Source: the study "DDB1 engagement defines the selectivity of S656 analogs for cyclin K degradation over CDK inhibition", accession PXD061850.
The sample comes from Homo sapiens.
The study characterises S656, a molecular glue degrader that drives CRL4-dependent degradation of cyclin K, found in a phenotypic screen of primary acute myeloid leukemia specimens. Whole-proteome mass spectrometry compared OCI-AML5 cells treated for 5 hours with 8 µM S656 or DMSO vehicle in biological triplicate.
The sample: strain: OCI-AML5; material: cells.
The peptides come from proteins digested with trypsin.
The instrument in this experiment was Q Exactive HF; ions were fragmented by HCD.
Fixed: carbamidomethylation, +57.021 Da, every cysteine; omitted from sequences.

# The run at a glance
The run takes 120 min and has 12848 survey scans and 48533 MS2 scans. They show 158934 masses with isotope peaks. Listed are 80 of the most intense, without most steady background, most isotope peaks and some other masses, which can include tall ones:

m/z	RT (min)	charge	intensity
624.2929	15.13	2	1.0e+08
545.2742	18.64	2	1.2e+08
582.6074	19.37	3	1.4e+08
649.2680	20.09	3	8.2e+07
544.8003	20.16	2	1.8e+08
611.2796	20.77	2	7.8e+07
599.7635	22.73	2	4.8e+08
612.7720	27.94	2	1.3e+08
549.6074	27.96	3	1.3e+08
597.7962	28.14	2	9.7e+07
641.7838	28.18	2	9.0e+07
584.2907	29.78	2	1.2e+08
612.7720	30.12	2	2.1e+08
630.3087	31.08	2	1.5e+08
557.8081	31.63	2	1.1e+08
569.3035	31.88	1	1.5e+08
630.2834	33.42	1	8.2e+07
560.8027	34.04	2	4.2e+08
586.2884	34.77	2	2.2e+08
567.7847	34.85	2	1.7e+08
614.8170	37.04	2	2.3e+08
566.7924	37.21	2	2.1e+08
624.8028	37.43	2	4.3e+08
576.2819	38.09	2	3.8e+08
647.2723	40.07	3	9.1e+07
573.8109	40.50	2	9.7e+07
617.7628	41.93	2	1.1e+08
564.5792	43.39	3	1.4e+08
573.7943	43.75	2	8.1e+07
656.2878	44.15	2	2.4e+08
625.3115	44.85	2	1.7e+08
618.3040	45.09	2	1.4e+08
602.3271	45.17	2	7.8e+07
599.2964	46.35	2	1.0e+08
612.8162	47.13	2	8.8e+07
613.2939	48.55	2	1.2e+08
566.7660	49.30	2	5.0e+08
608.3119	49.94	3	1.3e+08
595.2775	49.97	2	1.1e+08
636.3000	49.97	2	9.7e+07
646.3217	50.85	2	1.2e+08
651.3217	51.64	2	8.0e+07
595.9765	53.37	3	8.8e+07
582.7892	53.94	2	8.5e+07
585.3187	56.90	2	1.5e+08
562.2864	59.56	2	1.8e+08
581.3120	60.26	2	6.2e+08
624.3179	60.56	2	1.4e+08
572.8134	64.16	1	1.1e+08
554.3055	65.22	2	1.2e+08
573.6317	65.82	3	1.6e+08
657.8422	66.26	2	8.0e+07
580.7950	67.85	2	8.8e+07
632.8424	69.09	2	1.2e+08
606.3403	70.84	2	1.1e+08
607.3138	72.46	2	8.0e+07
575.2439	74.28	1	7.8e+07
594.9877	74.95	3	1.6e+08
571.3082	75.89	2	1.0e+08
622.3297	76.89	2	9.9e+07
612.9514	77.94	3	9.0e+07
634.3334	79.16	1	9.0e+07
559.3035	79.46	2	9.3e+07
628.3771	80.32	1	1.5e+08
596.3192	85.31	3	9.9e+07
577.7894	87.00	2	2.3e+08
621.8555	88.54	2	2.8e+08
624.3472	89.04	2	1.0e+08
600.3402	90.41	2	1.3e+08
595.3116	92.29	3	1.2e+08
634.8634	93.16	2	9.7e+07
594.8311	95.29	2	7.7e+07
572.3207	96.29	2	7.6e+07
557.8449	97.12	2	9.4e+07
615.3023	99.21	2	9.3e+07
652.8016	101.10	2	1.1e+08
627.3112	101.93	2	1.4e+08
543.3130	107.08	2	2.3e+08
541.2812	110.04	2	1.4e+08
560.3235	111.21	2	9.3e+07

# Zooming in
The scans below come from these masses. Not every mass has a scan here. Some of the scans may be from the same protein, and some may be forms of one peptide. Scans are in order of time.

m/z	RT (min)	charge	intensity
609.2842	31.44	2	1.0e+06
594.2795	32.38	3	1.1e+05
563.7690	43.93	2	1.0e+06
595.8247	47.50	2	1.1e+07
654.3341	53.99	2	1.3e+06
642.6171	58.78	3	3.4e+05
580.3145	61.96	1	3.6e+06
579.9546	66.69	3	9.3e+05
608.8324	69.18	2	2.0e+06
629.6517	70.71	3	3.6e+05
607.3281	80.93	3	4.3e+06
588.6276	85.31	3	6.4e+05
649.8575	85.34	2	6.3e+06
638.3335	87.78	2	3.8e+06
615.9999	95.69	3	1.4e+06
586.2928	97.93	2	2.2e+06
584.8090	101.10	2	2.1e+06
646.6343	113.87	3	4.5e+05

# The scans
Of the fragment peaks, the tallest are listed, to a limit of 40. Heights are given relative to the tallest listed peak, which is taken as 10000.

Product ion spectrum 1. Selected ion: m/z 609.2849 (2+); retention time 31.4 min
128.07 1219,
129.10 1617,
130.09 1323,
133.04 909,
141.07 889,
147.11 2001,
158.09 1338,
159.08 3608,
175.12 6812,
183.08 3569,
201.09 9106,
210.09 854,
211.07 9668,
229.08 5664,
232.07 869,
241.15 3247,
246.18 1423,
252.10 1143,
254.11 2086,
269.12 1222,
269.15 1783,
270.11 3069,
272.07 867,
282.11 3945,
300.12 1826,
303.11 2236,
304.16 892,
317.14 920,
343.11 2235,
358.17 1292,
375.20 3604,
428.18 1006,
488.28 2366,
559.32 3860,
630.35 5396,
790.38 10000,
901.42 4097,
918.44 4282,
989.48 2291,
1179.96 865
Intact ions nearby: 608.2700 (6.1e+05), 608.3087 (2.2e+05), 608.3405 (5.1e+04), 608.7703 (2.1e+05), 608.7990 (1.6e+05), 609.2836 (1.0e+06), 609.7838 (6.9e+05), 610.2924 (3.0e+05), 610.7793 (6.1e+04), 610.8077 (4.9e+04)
Peak assignments:
y1	175.12
y2	304.16
y3	375.20
y4	488.28
y5	559.32
y6	630.35
y7	790.38
y8	918.44
y9	989.48
b2	229.08
b3	300.12
b4	428.18
y1-NH3	158.09
y3-NH3	358.17
y8-NH3	901.42
b2-H2O	211.07
b3-H2O	282.11
a2	201.09
SA-H2O internal	141.07
SA internal	159.08
CA internal	232.07
CAA internal	303.11
immonium C(cam)	133.04
Proposed peptides:
- [Delta:H(2)C(2)]-DSAQCAAIAER, 90%
From: NudC domain-containing protein 1 (NUDCD1, Q96RS6)

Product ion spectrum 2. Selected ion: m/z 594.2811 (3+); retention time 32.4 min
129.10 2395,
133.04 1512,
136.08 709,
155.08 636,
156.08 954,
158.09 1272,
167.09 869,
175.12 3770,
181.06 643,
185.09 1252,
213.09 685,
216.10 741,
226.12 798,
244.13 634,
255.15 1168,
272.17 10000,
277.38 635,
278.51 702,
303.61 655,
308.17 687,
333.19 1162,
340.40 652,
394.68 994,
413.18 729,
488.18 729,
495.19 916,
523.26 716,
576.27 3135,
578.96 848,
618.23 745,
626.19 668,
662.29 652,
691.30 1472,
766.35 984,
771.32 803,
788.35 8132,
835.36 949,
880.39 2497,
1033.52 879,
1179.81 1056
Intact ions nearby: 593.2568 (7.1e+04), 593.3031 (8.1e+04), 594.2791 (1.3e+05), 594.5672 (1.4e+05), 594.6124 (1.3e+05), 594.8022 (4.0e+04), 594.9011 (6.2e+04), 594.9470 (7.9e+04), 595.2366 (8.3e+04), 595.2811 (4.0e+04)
Peak assignments:
y1	175.12
y3	333.19
y5	576.27
y6	691.30
y7	788.35
y7 2+	394.68
b2	216.10
b5	523.26
b7	766.35
b8	880.39
y1-NH3	158.09
y7-NH3	771.32
PD-CO internal	185.09
PD internal	213.09
GLH internal	308.17
HENN internal	495.19
Proposed peptides:
- SQGLHENNIPDNETGR, 99%
From: Vasculin (GPBP1, Q86WP2)

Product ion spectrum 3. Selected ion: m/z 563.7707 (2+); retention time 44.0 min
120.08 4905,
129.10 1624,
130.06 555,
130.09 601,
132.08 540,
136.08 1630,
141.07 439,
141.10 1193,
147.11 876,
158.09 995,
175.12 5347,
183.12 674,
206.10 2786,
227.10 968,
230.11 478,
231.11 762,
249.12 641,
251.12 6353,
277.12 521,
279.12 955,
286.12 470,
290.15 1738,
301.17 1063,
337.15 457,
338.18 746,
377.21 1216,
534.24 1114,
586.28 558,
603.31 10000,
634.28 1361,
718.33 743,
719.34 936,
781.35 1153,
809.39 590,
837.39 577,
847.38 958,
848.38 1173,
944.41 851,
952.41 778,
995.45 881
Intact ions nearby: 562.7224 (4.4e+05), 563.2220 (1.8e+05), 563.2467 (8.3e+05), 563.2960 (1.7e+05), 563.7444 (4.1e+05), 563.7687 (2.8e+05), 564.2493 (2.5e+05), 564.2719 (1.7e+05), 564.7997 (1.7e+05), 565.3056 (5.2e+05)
Peak assignments:
y1	175.12
y2	290.15
y6	634.28
y7	781.35
y8	944.41
b1	183.12
b7	837.39
b8	952.41
y1-NH3	158.09
a7	809.39
immonium F	120.08
immonium Y	136.08
Proposed peptides:
- [Delta:H(2)C(2)]-RYFGGTEDR, 85%
From: Fascin (FSCN1, Q16658)

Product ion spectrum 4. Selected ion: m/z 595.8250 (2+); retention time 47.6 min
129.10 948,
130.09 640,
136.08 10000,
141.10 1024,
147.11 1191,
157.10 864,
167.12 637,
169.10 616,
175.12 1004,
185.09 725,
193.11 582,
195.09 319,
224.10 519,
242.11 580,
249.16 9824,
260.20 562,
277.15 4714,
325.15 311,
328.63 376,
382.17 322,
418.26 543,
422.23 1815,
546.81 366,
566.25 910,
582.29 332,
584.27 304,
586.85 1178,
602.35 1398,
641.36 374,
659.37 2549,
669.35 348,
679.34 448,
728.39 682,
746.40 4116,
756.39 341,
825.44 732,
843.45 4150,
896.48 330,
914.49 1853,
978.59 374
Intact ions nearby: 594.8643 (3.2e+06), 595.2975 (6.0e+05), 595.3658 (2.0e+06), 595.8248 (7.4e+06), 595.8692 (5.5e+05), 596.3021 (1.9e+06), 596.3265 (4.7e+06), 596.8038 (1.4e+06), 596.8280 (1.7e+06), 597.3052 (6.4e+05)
Peak assignments:
y1	147.11
y2	260.20
y4	418.26
y6	602.35
y7	659.37
y8	746.40
y9	843.45
y9 2+	422.23
y10	914.49
b2	277.15
y1-H2O	129.10
y1-NH3	130.09
y7-H2O	641.36
y8-H2O	728.39
y9-H2O	825.44
y10-H2O	896.48
a2	249.16
AP-CO internal	141.10
PS-CO internal	157.10
AP internal	169.10
PS internal	185.09
PSG-H2O internal	224.10
PSG internal	242.11
immonium Y	136.08
Proposed peptides:
- YLAPSGPSGTLK, 99%
From: Fascin (FSCN1, Q16658)

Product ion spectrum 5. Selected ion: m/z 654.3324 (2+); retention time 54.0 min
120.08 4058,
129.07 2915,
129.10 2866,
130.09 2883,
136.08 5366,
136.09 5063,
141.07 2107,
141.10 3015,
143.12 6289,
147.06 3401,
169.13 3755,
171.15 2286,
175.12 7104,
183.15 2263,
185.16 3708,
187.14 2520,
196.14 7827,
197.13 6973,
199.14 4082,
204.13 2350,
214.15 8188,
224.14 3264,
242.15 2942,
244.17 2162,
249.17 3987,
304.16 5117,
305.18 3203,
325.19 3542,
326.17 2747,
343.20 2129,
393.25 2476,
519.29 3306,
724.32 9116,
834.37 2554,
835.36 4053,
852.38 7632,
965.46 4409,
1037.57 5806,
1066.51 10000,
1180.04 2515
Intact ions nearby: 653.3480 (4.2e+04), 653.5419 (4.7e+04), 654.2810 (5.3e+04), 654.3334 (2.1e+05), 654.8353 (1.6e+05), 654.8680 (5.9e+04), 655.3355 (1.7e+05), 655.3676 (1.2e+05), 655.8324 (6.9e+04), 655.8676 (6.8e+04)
Peak assignments:
y1	175.12
y2	304.16
y5	724.32
y6	852.38
y7	965.46
y8	1066.51
b2	242.15
b3	343.20
y6-H2O	834.37
y6-NH3	835.36
b2-H2O	224.14
b3-H2O	325.19
b3-NH3	326.17
a2	214.15
immonium Y	136.08
Proposed peptides:
- QLTIQYQEER, 99%
From: Tyrosine-protein phosphatase non-receptor type 7 (PTPN7, P35236)

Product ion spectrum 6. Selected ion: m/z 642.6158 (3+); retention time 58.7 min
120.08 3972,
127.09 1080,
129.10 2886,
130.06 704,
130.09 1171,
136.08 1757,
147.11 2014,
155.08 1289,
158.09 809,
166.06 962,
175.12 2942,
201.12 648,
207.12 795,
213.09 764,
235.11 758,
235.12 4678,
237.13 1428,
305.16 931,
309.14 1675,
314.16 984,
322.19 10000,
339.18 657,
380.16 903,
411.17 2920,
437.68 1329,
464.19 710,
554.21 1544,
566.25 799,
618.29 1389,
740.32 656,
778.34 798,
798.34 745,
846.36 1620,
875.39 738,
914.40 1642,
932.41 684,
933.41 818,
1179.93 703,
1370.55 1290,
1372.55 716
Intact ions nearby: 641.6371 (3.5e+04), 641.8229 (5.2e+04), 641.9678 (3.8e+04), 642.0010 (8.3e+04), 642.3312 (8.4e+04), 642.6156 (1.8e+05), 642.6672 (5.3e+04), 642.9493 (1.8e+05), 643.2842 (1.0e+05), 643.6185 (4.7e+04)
Peak assignments:
y1	175.12
y2	322.19
y4	566.25
y6	778.34
y7	875.39
y8	932.41
y10 2+	618.29
y12 2+	740.32
y14 2+	846.36
b2	235.12
y1-NH3	158.09
y2-NH3	305.16
y8-H2O	914.40
b3-H2O	314.16
a2	207.12
GP-CO internal	127.09
GP internal	155.08
PD internal	213.09
PPDED internal	554.21
immonium F	120.08
Proposed peptides:
- HPPDEDFRGPPDEDFR, 99%
From: RNA-binding protein 12B (RBM12B, Q8IXT5)

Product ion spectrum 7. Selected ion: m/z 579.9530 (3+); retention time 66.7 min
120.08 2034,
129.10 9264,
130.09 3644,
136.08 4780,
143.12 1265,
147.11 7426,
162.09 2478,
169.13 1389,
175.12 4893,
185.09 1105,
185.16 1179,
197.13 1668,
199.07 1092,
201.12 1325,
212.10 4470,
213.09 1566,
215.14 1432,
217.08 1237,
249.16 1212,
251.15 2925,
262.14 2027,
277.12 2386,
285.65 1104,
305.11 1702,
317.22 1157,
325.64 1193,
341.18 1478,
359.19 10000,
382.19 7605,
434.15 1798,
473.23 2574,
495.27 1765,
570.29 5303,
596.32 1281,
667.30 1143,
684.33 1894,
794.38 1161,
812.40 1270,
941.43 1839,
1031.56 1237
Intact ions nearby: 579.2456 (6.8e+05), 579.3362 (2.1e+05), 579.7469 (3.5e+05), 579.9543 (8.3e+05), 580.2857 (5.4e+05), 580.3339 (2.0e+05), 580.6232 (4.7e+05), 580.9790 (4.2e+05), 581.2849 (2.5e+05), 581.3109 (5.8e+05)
Peak assignments:
y1	147.11
y2	262.14
y3	359.19
y4	473.23
y5	570.29
y5 2+	285.65
y6	684.33
b3	382.19
b4	495.27
b5	596.32
b7	812.40
b8	941.43
y1-H2O	129.10
y1-NH3	130.09
y3-H2O	341.18
y6-NH3	667.30
b7-H2O	794.38
PD-CO internal	185.09
LT-H2O internal	197.13
SE-H2O internal	199.07
NP internal	212.10
PD internal	213.09
LT internal	215.14
SE internal	217.08
HL internal	251.15
Proposed peptides:
- LMHLTSEELNPNPDK, 99%
From: NudC domain-containing protein 1 (NUDCD1, Q96RS6)

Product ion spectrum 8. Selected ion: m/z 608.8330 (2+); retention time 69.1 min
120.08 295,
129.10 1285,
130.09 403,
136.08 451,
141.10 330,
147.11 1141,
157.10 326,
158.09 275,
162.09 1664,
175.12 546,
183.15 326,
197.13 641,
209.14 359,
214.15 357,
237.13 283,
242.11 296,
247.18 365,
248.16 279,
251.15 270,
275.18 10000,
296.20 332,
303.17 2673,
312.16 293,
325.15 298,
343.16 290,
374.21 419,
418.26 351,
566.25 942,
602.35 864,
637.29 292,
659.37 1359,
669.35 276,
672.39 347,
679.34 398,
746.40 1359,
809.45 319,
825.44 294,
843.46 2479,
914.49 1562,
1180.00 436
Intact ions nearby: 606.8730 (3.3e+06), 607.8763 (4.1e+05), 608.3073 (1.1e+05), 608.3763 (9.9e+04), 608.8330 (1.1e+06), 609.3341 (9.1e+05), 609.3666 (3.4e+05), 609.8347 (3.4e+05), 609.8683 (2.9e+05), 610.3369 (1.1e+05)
Against scan 4, the neutral mass is about 26.02 Da heavier. The peaks in common include scan 4's y1, y4, y6, y7, y8, y9 and y10. Moved by the same mass: scan 4's b2 to 303.17.
Peak assignments:
y1	147.11
y4	418.26
y6	602.35
y7	659.37
y8	746.40
y9	843.46
y10	914.49
b2	303.17
b3	374.21
y1-H2O	129.10
y1-NH3	130.09
y9-H2O	825.44
a1	162.09
a2	275.18
PSG internal	242.11
PSGT internal	343.16
immonium Y	136.08
Proposed peptides:
- [Delta:H(2)C(2)]-YLAPSGPSGTLK, 85%
From: Fascin (FSCN1, Q16658)

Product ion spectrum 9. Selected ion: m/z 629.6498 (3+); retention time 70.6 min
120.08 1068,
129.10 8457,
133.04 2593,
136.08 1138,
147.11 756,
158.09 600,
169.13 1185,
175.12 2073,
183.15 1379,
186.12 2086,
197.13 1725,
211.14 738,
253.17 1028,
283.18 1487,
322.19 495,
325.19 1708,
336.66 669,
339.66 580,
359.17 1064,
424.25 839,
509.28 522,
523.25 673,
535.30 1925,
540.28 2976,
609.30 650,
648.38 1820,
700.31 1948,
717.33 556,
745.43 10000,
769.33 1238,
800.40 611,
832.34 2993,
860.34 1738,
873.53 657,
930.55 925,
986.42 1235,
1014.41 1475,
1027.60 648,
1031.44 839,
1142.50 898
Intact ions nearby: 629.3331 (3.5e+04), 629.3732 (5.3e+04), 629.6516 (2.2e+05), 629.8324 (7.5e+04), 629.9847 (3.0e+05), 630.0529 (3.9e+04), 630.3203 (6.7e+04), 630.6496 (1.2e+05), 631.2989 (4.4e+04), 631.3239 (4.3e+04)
Peak assignments:
y1	175.12
y2	322.19
y4	535.30
y5	648.38
y6	745.43
y7	873.53
y8	930.55
y9	1027.60
b4	540.28
b5	700.31
b6	860.34
b8	1014.41
b9	1142.50
y1-NH3	158.09
b4-NH3	523.25
a6	832.34
a8	986.42
PL-CO internal	183.15
GK internal	186.12
PL internal	211.14
PGK internal	283.18
PLN internal	325.19
PLNV internal	424.25
immonium F	120.08
immonium C(cam)	133.04
Proposed peptides:
- [Delta:H(2)C(2)]-IREDCCPGKPLNVFR, 75%
From: Leucine--tRNA ligase, cytoplasmic (LARS1, Q9P2J5), if the peptide is right

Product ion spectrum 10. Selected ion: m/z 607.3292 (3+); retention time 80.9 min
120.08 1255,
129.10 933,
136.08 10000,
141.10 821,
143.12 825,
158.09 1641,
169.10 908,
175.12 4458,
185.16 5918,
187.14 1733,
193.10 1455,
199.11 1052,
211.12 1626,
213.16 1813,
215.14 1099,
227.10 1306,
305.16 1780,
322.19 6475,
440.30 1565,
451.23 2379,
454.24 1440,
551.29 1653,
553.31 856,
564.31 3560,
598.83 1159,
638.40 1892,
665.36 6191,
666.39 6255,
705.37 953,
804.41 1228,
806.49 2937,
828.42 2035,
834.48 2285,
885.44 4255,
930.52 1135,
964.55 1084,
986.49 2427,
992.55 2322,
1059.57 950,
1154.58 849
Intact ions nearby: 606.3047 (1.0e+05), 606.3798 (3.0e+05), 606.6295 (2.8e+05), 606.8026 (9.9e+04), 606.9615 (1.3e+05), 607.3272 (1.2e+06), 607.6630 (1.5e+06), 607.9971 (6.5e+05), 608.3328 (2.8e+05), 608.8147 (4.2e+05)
Peak assignments:
y1	175.12
y2	322.19
y3	451.23
y4	564.31
y5	665.36
y6	828.42
y7	885.44
y8	986.49
y10	1154.58
y14 2+	804.41
b2	213.16
b4	440.30
b6	666.39
b8	834.48
b10	992.55
y1-NH3	158.09
y2-NH3	305.16
a2	185.16
a6	638.40
a8	806.49
a10	964.55
PA-CO internal	141.10
PA internal	169.10
TL-CO internal	187.14
PE-CO internal	199.11
TL internal	215.14
PE internal	227.10
ARPE internal	454.24
immonium F	120.08
immonium Y	136.08
Proposed peptides:
- LVARPEPATGYTLEFR, 99%
From: Fascin (FSCN1, Q16658)

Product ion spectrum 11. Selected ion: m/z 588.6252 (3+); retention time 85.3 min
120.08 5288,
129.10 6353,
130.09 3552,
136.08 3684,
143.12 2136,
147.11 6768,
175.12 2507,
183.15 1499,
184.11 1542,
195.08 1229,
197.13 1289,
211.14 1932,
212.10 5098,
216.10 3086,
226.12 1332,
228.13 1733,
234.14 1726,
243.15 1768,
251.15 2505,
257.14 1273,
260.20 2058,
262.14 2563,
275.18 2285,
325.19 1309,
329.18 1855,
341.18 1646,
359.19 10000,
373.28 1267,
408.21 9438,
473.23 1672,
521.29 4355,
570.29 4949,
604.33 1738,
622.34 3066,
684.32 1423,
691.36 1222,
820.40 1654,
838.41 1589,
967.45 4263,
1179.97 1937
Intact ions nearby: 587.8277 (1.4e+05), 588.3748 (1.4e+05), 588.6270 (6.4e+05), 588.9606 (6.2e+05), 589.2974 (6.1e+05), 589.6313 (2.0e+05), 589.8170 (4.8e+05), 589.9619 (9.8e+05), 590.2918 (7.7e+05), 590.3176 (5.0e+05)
Compared with scan 7, the neutral mass is about 26.02 Da heavier. The peaks in common include that scan's y1, y2, y3, y4, y5 and y6. Moved by the same mass: that scan's b3 to 408.21, b4 to 521.29, b5 to 622.34, b7 to 838.41, b8 to 967.45.
Peak assignments:
y1	147.11
y2	262.14
y3	359.19
y4	473.23
y5	570.29
y6	684.32
b3	408.21
b4	521.29
b5	622.34
b7	838.41
b8	967.45
y1-H2O	129.10
y1-NH3	130.09
y3-H2O	341.18
b5-H2O	604.33
b6-H2O	691.36
b7-H2O	820.40
a2	243.15
NP-CO internal	184.11
NP internal	212.10
LN internal	228.13
HL internal	251.15
LNP internal	325.19
Proposed peptides:
- [Delta:H(2)C(2)]-LMHLTSEELNPNPDK, 90%
From: NudC domain-containing protein 1 (NUDCD1, Q96RS6)

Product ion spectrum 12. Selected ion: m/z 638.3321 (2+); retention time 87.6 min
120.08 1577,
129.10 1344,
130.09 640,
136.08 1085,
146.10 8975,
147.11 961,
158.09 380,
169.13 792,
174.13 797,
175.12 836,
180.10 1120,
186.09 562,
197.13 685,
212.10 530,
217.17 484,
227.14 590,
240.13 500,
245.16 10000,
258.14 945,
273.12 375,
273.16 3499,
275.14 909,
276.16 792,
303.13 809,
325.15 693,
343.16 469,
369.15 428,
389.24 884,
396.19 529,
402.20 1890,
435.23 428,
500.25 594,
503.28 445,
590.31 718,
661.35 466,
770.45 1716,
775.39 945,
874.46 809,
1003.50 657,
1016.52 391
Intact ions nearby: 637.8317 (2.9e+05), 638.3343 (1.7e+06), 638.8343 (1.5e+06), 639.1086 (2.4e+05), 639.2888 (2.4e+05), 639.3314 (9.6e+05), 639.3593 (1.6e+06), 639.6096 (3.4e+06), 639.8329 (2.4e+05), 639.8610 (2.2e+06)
Peak assignments:
y1	147.11
y2	276.16
y3	389.24
y4	503.28
y5	590.31
y6	661.35
y7	775.39
y8	874.46
y9	1003.50
b2	273.16
b3	402.20
y1-H2O	129.10
y1-NH3	130.09
y2-H2O	258.14
a2	245.16
NA-CO internal	158.09
NA internal	186.09
NAS internal	273.12
EVN-H2O internal	325.15
EVN internal	343.16
immonium F	120.08
Proposed peptides:
- [Delta:H(2)C(2)]-VFEVNASNLEK, 85%
From: Leucine--tRNA ligase, cytoplasmic (LARS1, Q9P2J5)

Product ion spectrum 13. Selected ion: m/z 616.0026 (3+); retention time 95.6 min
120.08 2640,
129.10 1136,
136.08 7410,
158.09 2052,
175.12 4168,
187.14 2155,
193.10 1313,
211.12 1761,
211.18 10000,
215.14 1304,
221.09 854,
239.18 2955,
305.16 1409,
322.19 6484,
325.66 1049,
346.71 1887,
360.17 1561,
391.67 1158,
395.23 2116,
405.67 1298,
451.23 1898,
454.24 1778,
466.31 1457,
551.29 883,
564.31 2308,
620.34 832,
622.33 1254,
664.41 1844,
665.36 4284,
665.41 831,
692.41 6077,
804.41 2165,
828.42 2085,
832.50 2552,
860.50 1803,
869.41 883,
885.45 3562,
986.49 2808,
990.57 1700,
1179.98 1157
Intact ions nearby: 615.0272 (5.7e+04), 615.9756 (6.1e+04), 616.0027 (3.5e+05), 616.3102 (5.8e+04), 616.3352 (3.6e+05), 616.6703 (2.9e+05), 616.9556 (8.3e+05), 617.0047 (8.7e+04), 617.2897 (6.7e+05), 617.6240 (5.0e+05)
Against scan 10, the neutral mass is about 26.02 Da heavier. Recurring here: that scan's y2, y3, y4, y5, y6, y7, y8 and y14 2+. Moved by the same mass: that scan's b2 to 239.18, b4 to 466.31, b6 to 692.41, b8 to 860.50.
Peak assignments:
y1	175.12
y2	322.19
y3	451.23
y4	564.31
y5	665.36
y6	828.42
y7	885.45
y8	986.49
y14 2+	804.41
b2	239.18
b4	466.31
b6	692.41
b6 2+	346.71
b7 2+	395.23
b8	860.50
y1-NH3	158.09
y2-NH3	305.16
a2	211.18
a6	664.41
a8	832.50
TL-CO internal	187.14
GY-CO internal	193.10
TL internal	215.14
GY internal	221.09
ARPE internal	454.24
immonium F	120.08
immonium Y	136.08
Proposed peptides:
- [Delta:H(2)C(2)]-LVARPEPATGYTLEFR, 90%
From: Fascin (FSCN1, Q16658)

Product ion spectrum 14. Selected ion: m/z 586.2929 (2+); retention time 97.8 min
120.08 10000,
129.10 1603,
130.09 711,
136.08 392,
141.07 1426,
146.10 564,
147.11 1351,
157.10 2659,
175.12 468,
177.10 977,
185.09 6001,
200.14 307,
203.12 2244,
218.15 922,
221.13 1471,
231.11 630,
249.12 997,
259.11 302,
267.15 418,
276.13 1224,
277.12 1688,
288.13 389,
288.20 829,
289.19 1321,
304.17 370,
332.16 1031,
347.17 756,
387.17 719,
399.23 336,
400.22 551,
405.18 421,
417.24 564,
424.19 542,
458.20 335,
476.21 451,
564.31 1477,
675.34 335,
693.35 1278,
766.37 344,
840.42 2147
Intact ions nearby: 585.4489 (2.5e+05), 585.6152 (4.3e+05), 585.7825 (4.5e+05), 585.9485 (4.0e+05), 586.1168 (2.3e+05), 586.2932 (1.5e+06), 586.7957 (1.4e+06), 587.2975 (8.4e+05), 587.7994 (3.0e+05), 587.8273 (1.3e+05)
Peak assignments:
y1	147.11
y2	218.15
y3	289.19
y4	417.24
y5	564.31
y6	693.35
y7	840.42
b2	185.09
b3	332.16
y1-H2O	129.10
y1-NH3	130.09
y2-H2O	200.14
y4-H2O	399.23
y4-NH3	400.22
y6-H2O	675.34
a2	157.10
a3	304.17
FE-CO internal	249.12
FE-H2O internal	259.11
FQ internal	276.13
FE internal	277.12
FQA internal	347.17
EFQ-H2O internal	387.17
EFQ internal	405.18
FFE internal	424.19
EFQA internal	476.21
immonium F	120.08
Proposed peptides:
- [Delta:H(2)C(2)]-TGFFEFQAAK, 85%
From: Leucine--tRNA ligase, cytoplasmic (LARS1, Q9P2J5)

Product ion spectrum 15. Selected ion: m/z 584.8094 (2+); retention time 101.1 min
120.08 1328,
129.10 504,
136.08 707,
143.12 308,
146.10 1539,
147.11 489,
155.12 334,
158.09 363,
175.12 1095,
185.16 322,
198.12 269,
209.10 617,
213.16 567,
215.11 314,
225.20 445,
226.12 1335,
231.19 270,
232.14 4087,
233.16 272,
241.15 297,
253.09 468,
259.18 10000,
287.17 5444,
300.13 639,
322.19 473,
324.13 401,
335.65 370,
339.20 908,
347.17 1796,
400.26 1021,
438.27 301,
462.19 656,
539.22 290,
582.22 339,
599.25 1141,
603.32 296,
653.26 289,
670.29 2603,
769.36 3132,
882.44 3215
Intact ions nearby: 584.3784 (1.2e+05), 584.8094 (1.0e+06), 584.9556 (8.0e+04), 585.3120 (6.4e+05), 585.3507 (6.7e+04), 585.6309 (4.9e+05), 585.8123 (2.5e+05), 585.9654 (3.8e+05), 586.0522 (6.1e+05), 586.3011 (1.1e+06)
Peak assignments:
y1	175.12
y2	232.14
y3	347.17
y4	462.19
y5	599.25
y5 2+	300.13
y6	670.29
y6 2+	335.65
y7	769.36
y8	882.44
b2	287.17
b3	400.26
y1-NH3	158.09
y2-NH3	215.11
y5-NH3	582.22
y6-NH3	653.26
a1	146.10
a2	259.18
IV-CO internal	185.16
AH internal	209.10
IV internal	213.16
HD internal	253.09
AHD internal	324.13
immonium F	120.08
Proposed peptides:
- [Delta:H(2)C(2)]-FLIVAHDDGR, 85%
From: Fascin (FSCN1, Q16658)

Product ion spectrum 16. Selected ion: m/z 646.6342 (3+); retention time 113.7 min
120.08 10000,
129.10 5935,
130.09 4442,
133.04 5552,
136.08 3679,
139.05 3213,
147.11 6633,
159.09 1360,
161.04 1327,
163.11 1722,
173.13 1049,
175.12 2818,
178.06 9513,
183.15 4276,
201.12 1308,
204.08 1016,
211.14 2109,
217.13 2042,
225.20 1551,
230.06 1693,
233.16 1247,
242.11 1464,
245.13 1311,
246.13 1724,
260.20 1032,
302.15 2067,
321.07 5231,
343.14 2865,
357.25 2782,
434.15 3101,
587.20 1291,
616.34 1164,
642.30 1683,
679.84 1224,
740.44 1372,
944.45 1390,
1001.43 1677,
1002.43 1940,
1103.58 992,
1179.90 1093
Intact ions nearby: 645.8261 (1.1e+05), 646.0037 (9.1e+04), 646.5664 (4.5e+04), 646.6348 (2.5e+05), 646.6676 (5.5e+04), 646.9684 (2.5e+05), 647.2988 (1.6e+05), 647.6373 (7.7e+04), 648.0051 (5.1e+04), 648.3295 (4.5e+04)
Peak assignments:
y1	147.11
y2	260.20
y3	357.25
b2	321.07
b3	434.15
y1-H2O	129.10
y1-NH3	130.09
a1	133.04
PFG internal	302.15
immonium F	120.08
Proposed peptides:
- CCLFPFGLHCTGMPIK, 90%
From: Leucine--tRNA ligase, cytoplasmic (LARS1, Q9P2J5)

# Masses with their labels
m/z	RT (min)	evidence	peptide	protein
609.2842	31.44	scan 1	[Delta:H(2)C(2)]-DSAQCAAIAER	NUDCD1
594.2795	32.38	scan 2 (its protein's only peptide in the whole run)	SQGLHENNIPDNETGR	GPBP1 (rests on one peptide)
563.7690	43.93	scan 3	[Delta:H(2)C(2)]-RYFGGTEDR	FSCN1
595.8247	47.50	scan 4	YLAPSGPSGTLK	FSCN1
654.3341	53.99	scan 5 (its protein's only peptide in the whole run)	QLTIQYQEER	PTPN7 (rests on one peptide)
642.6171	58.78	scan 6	HPPDEDFRGPPDEDFR	RBM12B
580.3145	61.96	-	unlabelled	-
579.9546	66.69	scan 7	LMHLTSEELNPNPDK	NUDCD1
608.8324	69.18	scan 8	[Delta:H(2)C(2)]-YLAPSGPSGTLK	FSCN1
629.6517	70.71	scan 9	[Delta:H(2)C(2)]-IREDCCPGKPLNVFR (uncertain)	LARS1, if the peptide is right
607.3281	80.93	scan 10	LVARPEPATGYTLEFR	FSCN1
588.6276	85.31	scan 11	[Delta:H(2)C(2)]-LMHLTSEELNPNPDK	NUDCD1
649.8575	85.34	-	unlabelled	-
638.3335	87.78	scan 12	[Delta:H(2)C(2)]-VFEVNASNLEK	LARS1
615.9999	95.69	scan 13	[Delta:H(2)C(2)]-LVARPEPATGYTLEFR	FSCN1
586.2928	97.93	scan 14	[Delta:H(2)C(2)]-TGFFEFQAAK	LARS1
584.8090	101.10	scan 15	[Delta:H(2)C(2)]-FLIVAHDDGR	FSCN1
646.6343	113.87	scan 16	CCLFPFGLHCTGMPIK	LARS1

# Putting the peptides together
- Scans 1, 7 and 11: 2 peptides of NudC domain-containing protein 1 (NUDCD1, Q96RS6). These scans cover residues 372-397 of its 583 residues.
- Scans 3, 4, 8, 10, 13 and 15: 4 peptides of Fascin (FSCN1, Q16658). These scans cover residues 91-100, 110-118, 202-217 and 230-241 of its 493 residues.
- Scans 12, 14 and 16: 3 peptides of Leucine--tRNA ligase, cytoplasmic (LARS1, Q9P2J5). These scans cover residues 29-39, 83-98 and 823-832 of its 1176 residues. Scan 9 may belong here too.